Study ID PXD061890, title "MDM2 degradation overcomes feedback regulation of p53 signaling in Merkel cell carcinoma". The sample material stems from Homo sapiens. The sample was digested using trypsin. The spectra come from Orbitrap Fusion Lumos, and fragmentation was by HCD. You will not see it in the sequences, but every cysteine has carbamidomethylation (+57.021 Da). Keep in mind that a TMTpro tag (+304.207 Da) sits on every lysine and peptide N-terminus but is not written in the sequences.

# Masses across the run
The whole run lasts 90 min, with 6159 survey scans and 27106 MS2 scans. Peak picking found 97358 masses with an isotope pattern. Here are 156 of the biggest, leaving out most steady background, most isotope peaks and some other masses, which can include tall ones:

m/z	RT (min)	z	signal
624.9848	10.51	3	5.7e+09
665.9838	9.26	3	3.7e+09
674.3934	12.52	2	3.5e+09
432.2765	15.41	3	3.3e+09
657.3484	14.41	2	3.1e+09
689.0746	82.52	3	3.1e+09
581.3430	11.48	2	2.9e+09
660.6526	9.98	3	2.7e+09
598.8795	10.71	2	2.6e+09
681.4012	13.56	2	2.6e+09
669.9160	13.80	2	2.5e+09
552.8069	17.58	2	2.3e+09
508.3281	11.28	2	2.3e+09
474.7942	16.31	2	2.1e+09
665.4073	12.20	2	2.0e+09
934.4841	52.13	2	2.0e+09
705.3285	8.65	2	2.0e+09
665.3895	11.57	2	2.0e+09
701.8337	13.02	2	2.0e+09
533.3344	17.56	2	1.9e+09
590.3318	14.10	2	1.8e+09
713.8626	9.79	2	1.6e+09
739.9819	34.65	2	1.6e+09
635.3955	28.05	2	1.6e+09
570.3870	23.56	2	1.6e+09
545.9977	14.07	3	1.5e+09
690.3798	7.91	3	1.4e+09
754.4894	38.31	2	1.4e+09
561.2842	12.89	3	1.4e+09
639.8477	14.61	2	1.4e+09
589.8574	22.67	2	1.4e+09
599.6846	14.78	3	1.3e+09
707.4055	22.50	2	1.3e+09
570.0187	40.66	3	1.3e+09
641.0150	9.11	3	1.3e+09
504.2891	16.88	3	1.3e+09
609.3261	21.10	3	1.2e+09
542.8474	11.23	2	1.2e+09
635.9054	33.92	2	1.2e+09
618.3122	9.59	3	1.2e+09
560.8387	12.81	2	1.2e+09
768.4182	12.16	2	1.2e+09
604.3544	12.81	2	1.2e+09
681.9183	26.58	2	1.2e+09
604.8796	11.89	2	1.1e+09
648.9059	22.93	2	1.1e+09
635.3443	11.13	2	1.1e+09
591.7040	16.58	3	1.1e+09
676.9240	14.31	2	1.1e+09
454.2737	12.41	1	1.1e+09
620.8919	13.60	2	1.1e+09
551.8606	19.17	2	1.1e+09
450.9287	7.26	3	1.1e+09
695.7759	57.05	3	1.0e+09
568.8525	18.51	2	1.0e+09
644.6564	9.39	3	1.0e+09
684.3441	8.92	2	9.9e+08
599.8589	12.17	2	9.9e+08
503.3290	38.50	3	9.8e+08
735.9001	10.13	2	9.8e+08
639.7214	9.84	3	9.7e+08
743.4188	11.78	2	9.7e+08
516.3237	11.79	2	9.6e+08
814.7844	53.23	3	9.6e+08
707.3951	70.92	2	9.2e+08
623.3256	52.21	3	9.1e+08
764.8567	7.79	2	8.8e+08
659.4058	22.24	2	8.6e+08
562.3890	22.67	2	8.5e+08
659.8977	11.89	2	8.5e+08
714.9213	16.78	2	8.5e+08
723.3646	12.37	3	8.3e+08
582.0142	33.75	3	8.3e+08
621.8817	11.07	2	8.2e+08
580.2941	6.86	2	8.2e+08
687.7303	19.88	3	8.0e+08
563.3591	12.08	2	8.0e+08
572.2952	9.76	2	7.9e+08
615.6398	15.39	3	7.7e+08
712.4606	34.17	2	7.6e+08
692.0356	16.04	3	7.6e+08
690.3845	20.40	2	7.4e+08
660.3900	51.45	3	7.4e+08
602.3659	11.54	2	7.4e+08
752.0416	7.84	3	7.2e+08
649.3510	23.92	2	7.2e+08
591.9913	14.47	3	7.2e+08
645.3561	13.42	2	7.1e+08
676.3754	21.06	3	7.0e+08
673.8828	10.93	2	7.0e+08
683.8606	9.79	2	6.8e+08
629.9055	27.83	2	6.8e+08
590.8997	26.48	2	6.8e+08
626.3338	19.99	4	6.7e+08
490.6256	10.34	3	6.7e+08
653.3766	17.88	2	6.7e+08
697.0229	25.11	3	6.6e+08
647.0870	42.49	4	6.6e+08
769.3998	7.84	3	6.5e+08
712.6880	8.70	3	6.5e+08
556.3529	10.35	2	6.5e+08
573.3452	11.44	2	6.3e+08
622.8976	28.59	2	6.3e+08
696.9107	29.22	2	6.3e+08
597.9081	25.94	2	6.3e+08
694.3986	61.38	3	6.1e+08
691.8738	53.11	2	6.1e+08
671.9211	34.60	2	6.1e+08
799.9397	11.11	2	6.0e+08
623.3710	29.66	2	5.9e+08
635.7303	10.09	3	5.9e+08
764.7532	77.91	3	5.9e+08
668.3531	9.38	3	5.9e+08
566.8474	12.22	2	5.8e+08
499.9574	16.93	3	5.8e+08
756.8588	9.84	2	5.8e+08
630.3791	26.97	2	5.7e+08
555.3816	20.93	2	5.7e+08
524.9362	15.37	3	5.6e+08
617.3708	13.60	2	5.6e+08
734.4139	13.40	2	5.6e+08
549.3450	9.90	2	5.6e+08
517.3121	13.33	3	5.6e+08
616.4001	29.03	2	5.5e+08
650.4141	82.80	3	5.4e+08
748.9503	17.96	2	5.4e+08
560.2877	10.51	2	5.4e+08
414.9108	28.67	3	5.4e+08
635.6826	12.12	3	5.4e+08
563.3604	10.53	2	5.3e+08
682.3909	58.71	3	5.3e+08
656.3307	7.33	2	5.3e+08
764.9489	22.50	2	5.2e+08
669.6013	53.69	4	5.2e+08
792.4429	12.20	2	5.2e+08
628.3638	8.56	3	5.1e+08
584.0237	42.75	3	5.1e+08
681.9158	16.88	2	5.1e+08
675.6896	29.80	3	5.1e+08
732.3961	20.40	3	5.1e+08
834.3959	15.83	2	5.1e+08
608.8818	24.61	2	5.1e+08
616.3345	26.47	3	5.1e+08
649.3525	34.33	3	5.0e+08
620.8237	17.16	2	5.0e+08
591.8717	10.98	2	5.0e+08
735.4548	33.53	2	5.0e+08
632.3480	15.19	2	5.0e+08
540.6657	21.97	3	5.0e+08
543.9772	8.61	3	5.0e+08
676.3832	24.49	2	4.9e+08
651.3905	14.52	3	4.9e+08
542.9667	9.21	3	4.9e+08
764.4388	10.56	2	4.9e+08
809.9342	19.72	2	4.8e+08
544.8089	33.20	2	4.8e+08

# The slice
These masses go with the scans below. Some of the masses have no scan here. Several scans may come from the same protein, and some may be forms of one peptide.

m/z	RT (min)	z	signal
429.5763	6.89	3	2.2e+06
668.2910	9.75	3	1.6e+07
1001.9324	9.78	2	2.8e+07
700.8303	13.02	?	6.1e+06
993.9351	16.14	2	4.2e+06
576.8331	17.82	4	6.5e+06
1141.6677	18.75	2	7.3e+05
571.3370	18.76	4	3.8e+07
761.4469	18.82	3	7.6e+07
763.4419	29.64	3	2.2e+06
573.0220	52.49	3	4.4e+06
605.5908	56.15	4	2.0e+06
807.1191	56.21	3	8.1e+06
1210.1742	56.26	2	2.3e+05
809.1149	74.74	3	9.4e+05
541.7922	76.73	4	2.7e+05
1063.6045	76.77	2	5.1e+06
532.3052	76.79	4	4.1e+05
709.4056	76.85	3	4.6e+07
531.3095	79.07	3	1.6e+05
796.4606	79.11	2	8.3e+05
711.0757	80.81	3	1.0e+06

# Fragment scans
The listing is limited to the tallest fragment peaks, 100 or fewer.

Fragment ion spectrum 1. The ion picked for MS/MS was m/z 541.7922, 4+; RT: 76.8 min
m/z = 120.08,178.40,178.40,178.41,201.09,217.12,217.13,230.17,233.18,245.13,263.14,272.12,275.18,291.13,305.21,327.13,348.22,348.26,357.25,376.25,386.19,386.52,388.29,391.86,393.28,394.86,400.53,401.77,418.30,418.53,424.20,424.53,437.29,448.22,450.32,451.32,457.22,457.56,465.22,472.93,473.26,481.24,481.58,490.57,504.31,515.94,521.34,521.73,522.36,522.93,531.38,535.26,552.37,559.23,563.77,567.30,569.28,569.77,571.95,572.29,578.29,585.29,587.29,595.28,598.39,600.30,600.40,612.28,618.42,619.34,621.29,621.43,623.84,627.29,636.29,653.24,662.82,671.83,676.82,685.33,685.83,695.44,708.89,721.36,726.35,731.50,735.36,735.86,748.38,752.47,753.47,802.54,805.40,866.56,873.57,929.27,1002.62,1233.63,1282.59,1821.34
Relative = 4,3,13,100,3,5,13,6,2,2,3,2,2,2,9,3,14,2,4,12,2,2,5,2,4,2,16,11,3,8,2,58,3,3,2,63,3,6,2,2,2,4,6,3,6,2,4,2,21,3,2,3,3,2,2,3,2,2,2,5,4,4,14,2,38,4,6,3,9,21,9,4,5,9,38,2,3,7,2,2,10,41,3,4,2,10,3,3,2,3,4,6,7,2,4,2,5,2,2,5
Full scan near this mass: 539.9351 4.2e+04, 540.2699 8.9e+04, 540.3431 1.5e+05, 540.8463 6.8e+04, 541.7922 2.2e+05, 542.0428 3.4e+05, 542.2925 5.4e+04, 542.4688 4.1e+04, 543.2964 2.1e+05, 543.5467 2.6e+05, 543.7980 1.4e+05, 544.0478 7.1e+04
Labelled peaks:
120.08 imm. F
305.21 whole tag
348.22 y3++
348.26 a1
376.25 b1
451.32 y1
504.31 b2
567.30 y7++
598.39 y2
619.34 b3
623.84 y8++
695.44 y3
708.89 y10++
748.38 b4
805.40 b5
First choice: AQDEGLLSDVVPFK with a calcium ion in place of two protons (+37.947 Da); the site is not settled [highly likely]

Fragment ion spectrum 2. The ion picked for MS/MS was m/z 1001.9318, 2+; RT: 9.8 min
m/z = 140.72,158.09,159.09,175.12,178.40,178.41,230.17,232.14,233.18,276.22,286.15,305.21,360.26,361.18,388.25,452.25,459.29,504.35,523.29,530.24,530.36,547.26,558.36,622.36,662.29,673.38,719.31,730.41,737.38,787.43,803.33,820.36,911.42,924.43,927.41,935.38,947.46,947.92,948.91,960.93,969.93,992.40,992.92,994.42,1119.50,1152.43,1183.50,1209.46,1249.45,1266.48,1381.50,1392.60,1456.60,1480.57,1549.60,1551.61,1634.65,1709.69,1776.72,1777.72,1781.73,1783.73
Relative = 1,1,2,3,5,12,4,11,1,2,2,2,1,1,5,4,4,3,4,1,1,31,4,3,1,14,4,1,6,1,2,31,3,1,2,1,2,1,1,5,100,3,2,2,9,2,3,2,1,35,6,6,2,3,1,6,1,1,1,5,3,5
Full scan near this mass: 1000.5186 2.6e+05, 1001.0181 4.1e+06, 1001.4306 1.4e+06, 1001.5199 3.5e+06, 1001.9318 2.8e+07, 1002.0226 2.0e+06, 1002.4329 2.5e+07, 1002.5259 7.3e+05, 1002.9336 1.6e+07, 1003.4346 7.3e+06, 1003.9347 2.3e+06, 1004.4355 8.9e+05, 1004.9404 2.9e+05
Labelled peaks:
158.09 y1-NH3
159.09 imm. W
175.12 y1
232.14 y2
305.21 whole tag
361.18 y3
452.25 b1
459.29 b2-CH4SO
523.29 b2
530.24 y4-NH3
547.26 y4
558.36 b3-CH4SO
622.36 b3
662.29 y5
673.38 b4-CH4SO
719.31 y6
730.41 b5-CH4SO
737.38 b4
787.43 b6-CH4SO
803.33 y7-NH3
820.36 y7
935.38 y8
947.46 b7-CH4SO
969.93 parent-CH4SO++
992.40 y9
992.92 parent-H2O++
1119.50 b9-CH4SO
1152.43 y10
1183.50 b9
1209.46 y11
1249.45 y12-NH3
1266.48 y12
1381.50 y13
1392.60 b12-CH4SO
1456.60 b12
1480.57 y14
1551.61 y15
First choice: M(ox)AVDGGCGDTGDWEGR [almost certain]

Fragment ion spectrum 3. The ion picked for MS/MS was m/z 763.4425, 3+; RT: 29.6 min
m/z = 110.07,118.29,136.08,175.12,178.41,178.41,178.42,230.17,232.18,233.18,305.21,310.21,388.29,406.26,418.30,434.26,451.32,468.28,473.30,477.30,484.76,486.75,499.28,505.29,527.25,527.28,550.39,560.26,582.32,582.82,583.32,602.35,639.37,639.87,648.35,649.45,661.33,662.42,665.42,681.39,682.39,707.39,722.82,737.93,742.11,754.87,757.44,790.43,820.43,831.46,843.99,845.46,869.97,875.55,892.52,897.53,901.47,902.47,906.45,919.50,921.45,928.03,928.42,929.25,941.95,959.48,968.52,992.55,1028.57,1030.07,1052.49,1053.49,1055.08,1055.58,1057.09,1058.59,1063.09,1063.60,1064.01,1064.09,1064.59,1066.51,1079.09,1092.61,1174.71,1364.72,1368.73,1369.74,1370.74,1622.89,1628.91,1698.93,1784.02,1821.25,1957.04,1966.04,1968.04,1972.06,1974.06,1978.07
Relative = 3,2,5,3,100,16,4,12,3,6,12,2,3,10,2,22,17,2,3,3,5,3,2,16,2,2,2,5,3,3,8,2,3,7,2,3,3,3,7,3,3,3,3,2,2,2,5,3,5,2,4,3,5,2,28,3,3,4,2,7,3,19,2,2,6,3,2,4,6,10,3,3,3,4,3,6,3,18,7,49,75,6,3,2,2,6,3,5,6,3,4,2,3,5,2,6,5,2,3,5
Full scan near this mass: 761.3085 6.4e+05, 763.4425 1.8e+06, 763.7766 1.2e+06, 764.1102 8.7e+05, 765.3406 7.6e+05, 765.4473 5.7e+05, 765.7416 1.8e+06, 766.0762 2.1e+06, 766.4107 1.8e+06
Labelled peaks:
305.21 whole tag
406.26 a1
434.26 b1
451.32 y1
477.30 a2
505.29 b2
550.39 y2
602.35 b3
649.45 y3
665.42 y6++
681.39 b4-H2O
757.44 parent-H2O+++
820.43 b9++
843.99 y9++
869.97 b10++
892.52 y10++
897.53 y5
919.50 b11++
928.03 y11++
959.48 b6
1784.02 y10
First choice: EAPPMEKPEVVK with a sodium ion in place of a proton (+21.982 Da); the site is not settled [highly likely]

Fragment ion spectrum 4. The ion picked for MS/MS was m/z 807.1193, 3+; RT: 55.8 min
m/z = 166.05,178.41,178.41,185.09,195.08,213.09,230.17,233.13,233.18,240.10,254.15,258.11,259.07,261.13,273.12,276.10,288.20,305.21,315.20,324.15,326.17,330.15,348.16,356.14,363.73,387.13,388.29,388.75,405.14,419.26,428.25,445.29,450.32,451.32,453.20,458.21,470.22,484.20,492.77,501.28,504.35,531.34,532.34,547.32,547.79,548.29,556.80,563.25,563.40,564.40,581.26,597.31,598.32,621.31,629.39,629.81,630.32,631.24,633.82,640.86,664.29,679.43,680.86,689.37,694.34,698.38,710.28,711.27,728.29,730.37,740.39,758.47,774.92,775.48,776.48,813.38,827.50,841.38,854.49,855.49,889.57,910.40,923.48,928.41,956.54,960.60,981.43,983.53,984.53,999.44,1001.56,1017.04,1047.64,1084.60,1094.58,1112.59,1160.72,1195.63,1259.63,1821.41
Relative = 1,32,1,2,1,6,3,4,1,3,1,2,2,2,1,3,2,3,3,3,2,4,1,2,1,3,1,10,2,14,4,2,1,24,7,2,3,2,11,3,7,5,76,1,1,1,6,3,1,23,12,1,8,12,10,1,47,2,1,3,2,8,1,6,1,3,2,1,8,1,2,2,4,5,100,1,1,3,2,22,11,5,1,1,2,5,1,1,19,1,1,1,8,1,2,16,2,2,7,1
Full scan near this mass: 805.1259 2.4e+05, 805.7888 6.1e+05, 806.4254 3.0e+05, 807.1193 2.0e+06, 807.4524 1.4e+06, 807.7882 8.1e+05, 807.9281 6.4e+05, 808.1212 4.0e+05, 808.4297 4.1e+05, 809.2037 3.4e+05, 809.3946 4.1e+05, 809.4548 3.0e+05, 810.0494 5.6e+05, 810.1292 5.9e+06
Labelled peaks:
185.09 int(PD-CO)
213.09 int(PD)
233.13 int(M(ox)I-CO)
240.10 int(EQ-H2O)
258.11 int(EQ)
261.13 int(M(ox)I)
276.10 int(QM(ox))
305.21 whole tag
324.15 int(PPE)
326.17 int(LPD)
330.15 int(M(ox)IS-H2O)
348.16 int(M(ox)IS)
356.14 int(PEE)
387.13 int(EQM(ox)-H2O)
388.75 y4++
405.14 int(EQM(ox))
419.26 b1
445.29 y5++
451.32 y1
453.20 int(PPEE)
484.20 int(PEEQ)
504.35 a2
532.34 b2
564.40 y2
581.26 int(PPEEQ)
629.39 b3
631.24 int(PEEQM(ox))
679.43 y3
728.29 int(PPEEQM(ox))
758.47 y4-H2O
776.48 y4
827.50 a5
855.49 b5
889.57 y5
956.54 a6
960.60 y6
984.53 b6
1047.64 y7
1084.60 a7
1094.58 b7-H2O
1112.59 b7
1160.72 y8
1195.63 b8-CH4SO
1259.63 b8
First choice: NLPPEEQM(ox)ISALPDIK [almost certain]

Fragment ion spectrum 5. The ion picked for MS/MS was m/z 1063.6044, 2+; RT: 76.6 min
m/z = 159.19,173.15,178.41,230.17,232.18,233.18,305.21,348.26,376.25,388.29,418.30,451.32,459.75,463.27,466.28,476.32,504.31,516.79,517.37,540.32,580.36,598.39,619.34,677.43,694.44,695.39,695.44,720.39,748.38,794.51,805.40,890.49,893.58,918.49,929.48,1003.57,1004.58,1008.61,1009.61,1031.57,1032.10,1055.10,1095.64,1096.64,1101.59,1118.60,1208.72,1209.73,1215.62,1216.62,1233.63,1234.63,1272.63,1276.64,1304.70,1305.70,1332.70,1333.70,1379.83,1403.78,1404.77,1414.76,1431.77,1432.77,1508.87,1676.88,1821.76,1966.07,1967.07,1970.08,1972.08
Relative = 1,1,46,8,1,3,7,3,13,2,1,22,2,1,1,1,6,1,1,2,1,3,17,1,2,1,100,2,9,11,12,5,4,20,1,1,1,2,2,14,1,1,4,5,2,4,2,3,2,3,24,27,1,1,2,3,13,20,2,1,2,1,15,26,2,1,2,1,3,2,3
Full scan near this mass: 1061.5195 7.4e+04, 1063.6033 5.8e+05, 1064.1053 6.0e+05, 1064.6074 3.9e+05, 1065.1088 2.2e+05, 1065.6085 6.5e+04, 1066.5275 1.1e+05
Compared with scan 1, this peptide measures about 37.95 Da lighter. Recurring here: scan 1's b1, b2, b3, b4, b5, y1, y2 and y3.
Labelled peaks:
305.21 whole tag
348.26 a1
376.25 b1
451.32 y1
476.32 a2
504.31 b2
598.39 y2
619.34 b3
677.43 y3-H2O
695.44 y3
720.39 a4
748.38 b4
794.51 y4
805.40 b5
890.49 a6
893.58 y5
918.49 b6
1003.57 a7
1004.58 a7 M+1
1008.61 y6
1009.61 y6 M+1
1031.57 b7
1095.64 y7
1096.64 y7 M+1
1118.60 b8
1208.72 y8
1209.73 y8 M+1
1215.62 b9-H2O
1216.62 b9-H2O M+1
1233.63 b9
1234.63 b9 M+1
1304.70 a10
1332.70 b10
1333.70 b10 M+1
1403.78 a11
1431.77 b11
First choice: AQDEGLLSDVVPFK [almost certain]

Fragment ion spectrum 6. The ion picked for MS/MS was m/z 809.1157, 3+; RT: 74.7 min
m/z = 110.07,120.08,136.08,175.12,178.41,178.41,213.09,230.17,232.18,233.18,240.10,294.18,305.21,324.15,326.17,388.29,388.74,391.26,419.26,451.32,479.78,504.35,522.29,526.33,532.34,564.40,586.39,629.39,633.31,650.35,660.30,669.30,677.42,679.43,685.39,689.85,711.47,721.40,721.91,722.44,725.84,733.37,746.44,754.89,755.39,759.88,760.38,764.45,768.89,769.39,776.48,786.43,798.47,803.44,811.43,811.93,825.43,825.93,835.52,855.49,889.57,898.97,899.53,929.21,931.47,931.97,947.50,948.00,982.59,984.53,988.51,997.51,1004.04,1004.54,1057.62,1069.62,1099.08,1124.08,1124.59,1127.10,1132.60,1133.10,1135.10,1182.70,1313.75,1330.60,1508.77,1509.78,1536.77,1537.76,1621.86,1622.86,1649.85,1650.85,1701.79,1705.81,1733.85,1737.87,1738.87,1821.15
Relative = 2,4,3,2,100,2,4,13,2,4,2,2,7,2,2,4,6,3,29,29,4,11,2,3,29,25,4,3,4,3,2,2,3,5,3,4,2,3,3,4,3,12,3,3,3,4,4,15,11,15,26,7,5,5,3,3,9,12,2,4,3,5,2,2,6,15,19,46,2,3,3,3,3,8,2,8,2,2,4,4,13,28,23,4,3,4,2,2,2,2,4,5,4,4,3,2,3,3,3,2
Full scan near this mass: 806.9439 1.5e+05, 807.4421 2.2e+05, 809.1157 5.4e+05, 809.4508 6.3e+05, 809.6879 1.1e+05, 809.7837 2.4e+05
Labelled peaks: no assignments
First choice: no confident match

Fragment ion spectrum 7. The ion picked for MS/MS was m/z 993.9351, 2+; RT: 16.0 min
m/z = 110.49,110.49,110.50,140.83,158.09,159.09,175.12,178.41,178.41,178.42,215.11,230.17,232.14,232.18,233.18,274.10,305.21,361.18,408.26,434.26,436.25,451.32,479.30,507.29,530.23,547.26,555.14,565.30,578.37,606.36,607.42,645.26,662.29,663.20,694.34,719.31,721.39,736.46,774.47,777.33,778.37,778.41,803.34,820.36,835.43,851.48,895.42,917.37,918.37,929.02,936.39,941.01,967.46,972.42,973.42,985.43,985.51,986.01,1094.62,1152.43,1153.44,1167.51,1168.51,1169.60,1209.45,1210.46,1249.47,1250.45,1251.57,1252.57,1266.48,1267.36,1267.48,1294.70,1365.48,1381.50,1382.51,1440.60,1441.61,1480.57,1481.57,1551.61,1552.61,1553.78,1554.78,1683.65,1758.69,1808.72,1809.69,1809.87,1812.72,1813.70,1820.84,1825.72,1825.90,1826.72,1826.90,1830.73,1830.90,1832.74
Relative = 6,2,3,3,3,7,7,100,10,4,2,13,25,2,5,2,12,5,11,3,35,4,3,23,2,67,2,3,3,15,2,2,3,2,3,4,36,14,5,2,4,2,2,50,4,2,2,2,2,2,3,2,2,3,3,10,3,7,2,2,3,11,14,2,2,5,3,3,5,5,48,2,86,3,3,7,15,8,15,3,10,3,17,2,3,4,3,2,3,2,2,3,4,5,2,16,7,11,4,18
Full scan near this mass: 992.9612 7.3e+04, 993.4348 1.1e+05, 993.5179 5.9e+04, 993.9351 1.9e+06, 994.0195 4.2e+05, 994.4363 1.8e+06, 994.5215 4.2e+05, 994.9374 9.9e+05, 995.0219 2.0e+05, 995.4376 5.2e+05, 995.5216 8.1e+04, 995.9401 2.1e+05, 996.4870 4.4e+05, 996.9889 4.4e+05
Relative to scan 2, this peptide measures about 15.99 Da lighter. The peaks in common include that scan's y6, y7, y10, y11, y12, y13, y14 and y15. Shifted by that mass: scan 2's b1 to 436.25, b2 to 507.29, b3 to 606.36, b4 to 721.39, b9 to 1167.51.
Labelled peaks:
158.09 y1-NH3
159.09 imm. W
175.12 y1
215.11 y2-NH3
232.14 y2
274.10 int(GDT)
305.21 whole tag
361.18 y3
408.26 a1
436.25 b1
479.30 a2
507.29 b2
530.23 y4-NH3
547.26 y4
578.37 a3
606.36 b3
645.26 y5-NH3
662.29 y5
719.31 y6
721.39 b4
778.41 b5
820.36 y7
835.43 b6
917.37 y8-H2O
918.37 y8-H2O M+1
1152.43 y10
1153.44 y10 M+1
1167.51 b9
1168.51 b9 M+1
1209.45 y11
1266.48 y12
1381.50 y13
1440.60 b12
1480.57 y14
1551.61 y15
First choice: MAVDGGCGDTGDWEGR [almost certain]

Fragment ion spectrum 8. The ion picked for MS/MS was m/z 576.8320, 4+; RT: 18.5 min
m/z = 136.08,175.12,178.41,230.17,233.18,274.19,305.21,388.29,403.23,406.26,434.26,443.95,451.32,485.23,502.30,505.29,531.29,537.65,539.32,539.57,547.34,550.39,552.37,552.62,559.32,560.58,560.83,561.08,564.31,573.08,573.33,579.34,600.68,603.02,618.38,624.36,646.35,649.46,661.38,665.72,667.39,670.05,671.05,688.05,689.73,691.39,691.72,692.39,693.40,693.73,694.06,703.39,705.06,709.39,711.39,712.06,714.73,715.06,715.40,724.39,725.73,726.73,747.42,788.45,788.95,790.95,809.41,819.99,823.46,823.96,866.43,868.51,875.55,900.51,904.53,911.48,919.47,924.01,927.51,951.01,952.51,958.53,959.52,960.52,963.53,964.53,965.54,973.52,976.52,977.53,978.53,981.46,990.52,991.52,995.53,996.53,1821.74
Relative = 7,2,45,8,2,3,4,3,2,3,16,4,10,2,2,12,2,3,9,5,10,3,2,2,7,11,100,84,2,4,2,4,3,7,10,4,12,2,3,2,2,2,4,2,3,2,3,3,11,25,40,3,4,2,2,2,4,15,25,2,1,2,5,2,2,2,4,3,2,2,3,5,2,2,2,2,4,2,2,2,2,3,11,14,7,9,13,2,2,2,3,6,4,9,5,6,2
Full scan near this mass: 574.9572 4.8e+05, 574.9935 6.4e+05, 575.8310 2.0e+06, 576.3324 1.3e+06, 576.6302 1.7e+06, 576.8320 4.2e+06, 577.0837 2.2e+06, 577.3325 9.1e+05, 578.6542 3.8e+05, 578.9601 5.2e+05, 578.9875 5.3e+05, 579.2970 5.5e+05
Labelled peaks:
305.21 whole tag
406.26 a1
434.26 b1
451.32 y1
505.29 b2
550.39 y2
560.83 parent-CH4SO++++
561.08 parent-CH4SO++++ M+1
600.68 y10+++
624.36 y11+++
649.46 y3
868.51 y10-CH4SO++
875.55 y5
900.51 y10++
First choice: EAPPM(ox)EKPEVVK plus a sodium ion in place of a proton (+21.982 Da), site not determined [less likely]

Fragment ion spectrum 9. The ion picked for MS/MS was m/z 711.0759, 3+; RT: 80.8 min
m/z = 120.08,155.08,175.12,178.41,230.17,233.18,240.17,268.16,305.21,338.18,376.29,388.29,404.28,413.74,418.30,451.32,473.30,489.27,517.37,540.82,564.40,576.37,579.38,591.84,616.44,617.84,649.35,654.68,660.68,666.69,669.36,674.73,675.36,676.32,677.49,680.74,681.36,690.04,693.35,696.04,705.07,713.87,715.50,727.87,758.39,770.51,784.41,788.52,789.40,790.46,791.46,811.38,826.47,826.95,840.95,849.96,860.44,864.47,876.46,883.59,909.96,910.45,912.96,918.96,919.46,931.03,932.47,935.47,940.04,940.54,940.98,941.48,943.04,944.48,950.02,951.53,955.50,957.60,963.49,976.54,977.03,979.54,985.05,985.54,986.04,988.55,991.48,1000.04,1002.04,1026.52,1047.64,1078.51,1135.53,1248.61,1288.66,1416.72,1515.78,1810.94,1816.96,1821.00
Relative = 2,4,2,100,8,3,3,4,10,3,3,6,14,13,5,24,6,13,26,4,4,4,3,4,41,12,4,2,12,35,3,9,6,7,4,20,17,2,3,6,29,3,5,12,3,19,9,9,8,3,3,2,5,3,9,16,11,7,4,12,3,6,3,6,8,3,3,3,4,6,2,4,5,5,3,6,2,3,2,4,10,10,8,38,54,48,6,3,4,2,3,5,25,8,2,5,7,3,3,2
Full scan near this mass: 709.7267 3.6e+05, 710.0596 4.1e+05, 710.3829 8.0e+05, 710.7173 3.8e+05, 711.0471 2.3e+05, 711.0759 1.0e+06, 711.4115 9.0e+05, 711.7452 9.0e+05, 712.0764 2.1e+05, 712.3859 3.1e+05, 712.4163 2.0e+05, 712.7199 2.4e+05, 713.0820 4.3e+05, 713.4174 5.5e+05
Labelled peaks:
175.12 y1
268.16 int(PGL)
305.21 whole tag
338.18 y2
418.30 b1
517.37 b2
616.44 b3
676.32 y5
705.07 parent-H2O+++
758.39 y14++
770.51 b5
789.40 y6
860.44 y7
883.59 b6
991.48 y8
1078.51 y9
1135.53 y10
1248.61 y11
1515.78 y14
First choice: LVVPGLLGSMALSNHYR [almost certain]

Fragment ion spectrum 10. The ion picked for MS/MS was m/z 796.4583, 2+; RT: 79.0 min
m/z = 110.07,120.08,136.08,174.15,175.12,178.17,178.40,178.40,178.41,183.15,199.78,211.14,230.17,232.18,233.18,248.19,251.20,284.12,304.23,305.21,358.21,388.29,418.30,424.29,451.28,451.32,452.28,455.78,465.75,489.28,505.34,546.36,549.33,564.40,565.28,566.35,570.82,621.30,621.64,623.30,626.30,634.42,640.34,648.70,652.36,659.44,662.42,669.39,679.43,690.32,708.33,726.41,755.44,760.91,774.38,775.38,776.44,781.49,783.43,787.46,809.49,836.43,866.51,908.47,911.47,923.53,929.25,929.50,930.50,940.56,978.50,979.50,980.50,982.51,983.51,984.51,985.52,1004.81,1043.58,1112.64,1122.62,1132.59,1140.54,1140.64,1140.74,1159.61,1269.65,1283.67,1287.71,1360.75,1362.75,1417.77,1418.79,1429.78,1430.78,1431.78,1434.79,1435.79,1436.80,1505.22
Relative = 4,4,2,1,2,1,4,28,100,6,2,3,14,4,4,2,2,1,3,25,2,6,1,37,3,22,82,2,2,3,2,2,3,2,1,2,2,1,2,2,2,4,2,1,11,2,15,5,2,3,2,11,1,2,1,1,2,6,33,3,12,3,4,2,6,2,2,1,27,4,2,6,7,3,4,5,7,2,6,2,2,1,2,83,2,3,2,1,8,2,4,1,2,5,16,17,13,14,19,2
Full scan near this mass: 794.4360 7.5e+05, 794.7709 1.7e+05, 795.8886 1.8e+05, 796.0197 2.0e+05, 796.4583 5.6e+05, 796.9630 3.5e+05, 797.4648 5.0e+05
Labelled peaks:
120.08 imm. F
183.15 int(PL-CO)
211.14 int(PL)
305.21 whole tag
358.21 int(PLF)
424.29 a1
451.32 y1
452.28 b1
465.75 y5++
549.33 b2
570.82 y7++
634.42 a3
652.36 y2-NH3
662.42 b3
669.39 y2
690.32 int(PLFGGW(diox))
726.41 y3
781.49 a4
783.43 y4
787.46 parent-H2O++
809.49 b4
866.51 b5
923.53 b6
930.50 y5
1043.58 y6
1140.64 y7
First choice: FPLFGGW(diox)K [highly likely]

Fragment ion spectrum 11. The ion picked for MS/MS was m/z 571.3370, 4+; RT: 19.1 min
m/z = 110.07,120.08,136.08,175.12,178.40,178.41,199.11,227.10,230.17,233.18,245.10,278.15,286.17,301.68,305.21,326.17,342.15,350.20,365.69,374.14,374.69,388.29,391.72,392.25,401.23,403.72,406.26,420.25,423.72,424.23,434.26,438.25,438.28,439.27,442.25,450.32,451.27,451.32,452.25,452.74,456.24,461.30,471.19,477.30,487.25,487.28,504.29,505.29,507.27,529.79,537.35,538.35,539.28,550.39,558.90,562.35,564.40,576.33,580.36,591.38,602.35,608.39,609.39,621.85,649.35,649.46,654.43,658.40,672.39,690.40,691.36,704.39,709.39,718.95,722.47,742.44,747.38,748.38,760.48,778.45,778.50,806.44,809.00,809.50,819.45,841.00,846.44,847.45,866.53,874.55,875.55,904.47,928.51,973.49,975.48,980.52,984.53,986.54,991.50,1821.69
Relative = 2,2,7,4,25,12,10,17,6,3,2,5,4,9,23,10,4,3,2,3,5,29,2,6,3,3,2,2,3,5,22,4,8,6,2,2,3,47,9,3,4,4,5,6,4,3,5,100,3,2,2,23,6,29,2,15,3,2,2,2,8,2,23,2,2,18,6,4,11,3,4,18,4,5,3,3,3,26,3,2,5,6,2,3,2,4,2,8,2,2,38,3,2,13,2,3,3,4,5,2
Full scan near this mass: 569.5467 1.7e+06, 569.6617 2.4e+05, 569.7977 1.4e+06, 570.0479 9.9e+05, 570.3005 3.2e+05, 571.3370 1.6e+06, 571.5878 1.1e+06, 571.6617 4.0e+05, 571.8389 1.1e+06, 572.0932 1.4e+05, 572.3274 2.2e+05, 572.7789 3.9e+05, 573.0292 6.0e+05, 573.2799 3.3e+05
Against scan 3, this peptide measures about 5.99 Da lighter. Shared peaks include that scan's b1, b2, b3, y1, y2 and y3. Moved by the same mass, divided by the ion's charge: scan 3's y9++ to 841.00.
Labelled peaks:
199.11 int(PE-CO)
227.10 int(PE)
245.10 int(PM(ox))
305.21 whole tag
326.17 int(PEV)
342.15 int(PPM(ox))
374.14 int(PM(ox)E)
406.26 a1
434.26 b1
438.28 y5++
451.32 y1
471.19 int(PPM(ox)E)
477.30 a2
487.28 b2-H2O
505.29 b2
550.39 y2
602.35 b3
649.46 y3
654.43 y6++
704.39 b7++
709.39 int(M(ox)EK)
718.95 y7++
760.48 y4-H2O
778.50 y4
806.44 int(PM(ox)EK)
809.00 y9-CH4SO++
809.50 y9-CH4SO++ M+1
841.00 y9++
846.44 b5
875.55 y5
975.48 b6
First choice: EAPPM(ox)EKPEVVK [almost certain]

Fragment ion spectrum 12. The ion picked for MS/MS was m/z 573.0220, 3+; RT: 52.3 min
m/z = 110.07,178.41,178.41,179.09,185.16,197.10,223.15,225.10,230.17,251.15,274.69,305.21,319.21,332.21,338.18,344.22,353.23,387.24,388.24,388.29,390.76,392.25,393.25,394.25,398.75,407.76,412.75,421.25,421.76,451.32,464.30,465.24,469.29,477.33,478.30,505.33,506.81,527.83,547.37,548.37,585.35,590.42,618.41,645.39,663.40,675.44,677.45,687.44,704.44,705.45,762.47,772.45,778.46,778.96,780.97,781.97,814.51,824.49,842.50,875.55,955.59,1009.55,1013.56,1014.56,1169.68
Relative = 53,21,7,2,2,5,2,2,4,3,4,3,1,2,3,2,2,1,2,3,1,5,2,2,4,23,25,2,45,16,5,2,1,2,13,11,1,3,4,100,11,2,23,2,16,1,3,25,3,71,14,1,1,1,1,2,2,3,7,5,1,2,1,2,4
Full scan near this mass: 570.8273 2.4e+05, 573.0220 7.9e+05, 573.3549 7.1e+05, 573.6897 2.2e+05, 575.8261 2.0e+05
Labelled peaks:
274.69 y2++
305.21 whole tag
332.21 y3++
392.25 b1
451.32 y1
469.29 b3-H2O++
478.30 b3++
527.83 b4++
548.37 y2
585.35 b5++
645.39 y3-H2O
663.40 y3
762.47 y4
955.59 b3
1169.68 b5
First choice: SKMVDPK [almost certain]

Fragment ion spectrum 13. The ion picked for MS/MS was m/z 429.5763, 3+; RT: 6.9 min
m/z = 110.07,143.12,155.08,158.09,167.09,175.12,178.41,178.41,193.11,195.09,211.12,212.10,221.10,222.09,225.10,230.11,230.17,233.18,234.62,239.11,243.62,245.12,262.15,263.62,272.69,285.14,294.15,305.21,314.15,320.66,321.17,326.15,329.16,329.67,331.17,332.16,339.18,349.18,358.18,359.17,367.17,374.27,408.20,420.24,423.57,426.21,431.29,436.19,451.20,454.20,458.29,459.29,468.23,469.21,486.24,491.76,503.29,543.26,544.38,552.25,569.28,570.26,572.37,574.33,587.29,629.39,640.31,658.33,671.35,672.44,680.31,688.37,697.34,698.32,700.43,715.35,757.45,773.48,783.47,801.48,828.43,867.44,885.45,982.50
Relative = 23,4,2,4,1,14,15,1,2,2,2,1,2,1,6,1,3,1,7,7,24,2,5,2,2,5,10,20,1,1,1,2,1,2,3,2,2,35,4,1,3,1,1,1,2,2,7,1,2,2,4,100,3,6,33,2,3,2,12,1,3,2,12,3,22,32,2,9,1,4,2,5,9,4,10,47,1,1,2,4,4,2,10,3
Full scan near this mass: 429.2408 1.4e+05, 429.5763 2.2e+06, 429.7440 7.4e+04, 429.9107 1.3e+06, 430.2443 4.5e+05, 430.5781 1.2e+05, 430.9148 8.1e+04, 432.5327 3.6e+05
Labelled peaks:
110.07 imm. H
158.09 y1-NH3
175.12 y1
211.12 int(TH-CO)
212.10 int(GAT-H2O)
221.10 int(TH-H2O)
225.10 int(HS)
230.11 int(GAT)
234.62 y4-H2O++
239.11 int(TH)
243.62 y4++
245.12 y2-NH3
262.15 y2
285.14 y5-H2O++
294.15 y5++
305.21 whole tag
320.66 y6-H2O++
326.15 int(THS)
329.67 y6++
331.17 y3-H2O
332.16 y3-NH3
349.18 y3
358.18 y7++
367.17 int(GATH)
374.27 a1
423.57 parent-H2O+++
431.29 a2
459.29 b2
468.23 y4-H2O
469.21 y4-NH3
486.24 y4
544.38 a3
569.28 y5-H2O
570.26 y5-NH3
572.37 b3
587.29 y5
629.39 b4
640.31 y6-H2O
658.33 y6
672.44 a5
697.34 y7-H2O
698.32 y7-NH3
700.43 b5
715.35 y7
773.48 a6
783.47 b6-H2O
801.48 b6
828.43 y8
867.44 y9-H2O
885.45 y9
First choice: PGIGATHSSR [almost certain]

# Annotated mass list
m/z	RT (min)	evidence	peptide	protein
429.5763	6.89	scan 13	PGIGATHSSR	RPS15
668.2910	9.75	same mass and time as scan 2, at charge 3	M(ox)AVDGGCGDTGDWEGR	UBA3
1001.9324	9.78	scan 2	M(ox)AVDGGCGDTGDWEGR	UBA3
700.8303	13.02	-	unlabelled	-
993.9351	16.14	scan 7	MAVDGGCGDTGDWEGR	UBA3
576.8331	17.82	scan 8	EAPPM(ox)EKPEVVK with a sodium ion in place of a proton (+21.982 Da); the site is not settled (only a guess)	RPS15, if the peptide is right
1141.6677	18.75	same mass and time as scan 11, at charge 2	EAPPM(ox)EKPEVVK	RPS15
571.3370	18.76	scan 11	EAPPM(ox)EKPEVVK	RPS15
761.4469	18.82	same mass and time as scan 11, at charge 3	EAPPM(ox)EKPEVVK	RPS15
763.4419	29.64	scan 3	EAPPMEKPEVVK with a sodium ion in place of a proton (+21.982 Da) (unlocalised)	RPS15
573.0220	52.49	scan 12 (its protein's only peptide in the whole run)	SKMVDPK	NPC1L1 (rests on one peptide)
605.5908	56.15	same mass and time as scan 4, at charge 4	NLPPEEQM(ox)ISALPDIK	PPM1G
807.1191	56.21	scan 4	NLPPEEQM(ox)ISALPDIK	PPM1G
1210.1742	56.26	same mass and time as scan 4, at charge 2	NLPPEEQM(ox)ISALPDIK	PPM1G
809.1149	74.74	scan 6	unlabelled	-
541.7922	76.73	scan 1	AQDEGLLSDVVPFK with a calcium ion in place of two protons (+37.947 Da) (unlocalised)	HADHB
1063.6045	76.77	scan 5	AQDEGLLSDVVPFK	HADHB
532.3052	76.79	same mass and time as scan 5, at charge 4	AQDEGLLSDVVPFK	HADHB
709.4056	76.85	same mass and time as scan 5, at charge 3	AQDEGLLSDVVPFK	HADHB
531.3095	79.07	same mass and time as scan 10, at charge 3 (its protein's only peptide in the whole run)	FPLFGGW(diox)K	RPN1 (rests on one peptide)
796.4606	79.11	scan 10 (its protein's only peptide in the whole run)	FPLFGGW(diox)K	RPN1 (rests on one peptide)
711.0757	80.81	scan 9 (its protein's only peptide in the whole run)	LVVPGLLGSMALSNHYR	FBXO3 (rests on one peptide)

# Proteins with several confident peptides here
- Scans 3, 11 and 13: 2 peptides of Small ribosomal subunit protein uS19 (RPS15, P62841). These scans cover residues 66-77 and 131-140 of its 145 residues. Scan 8 may belong here too.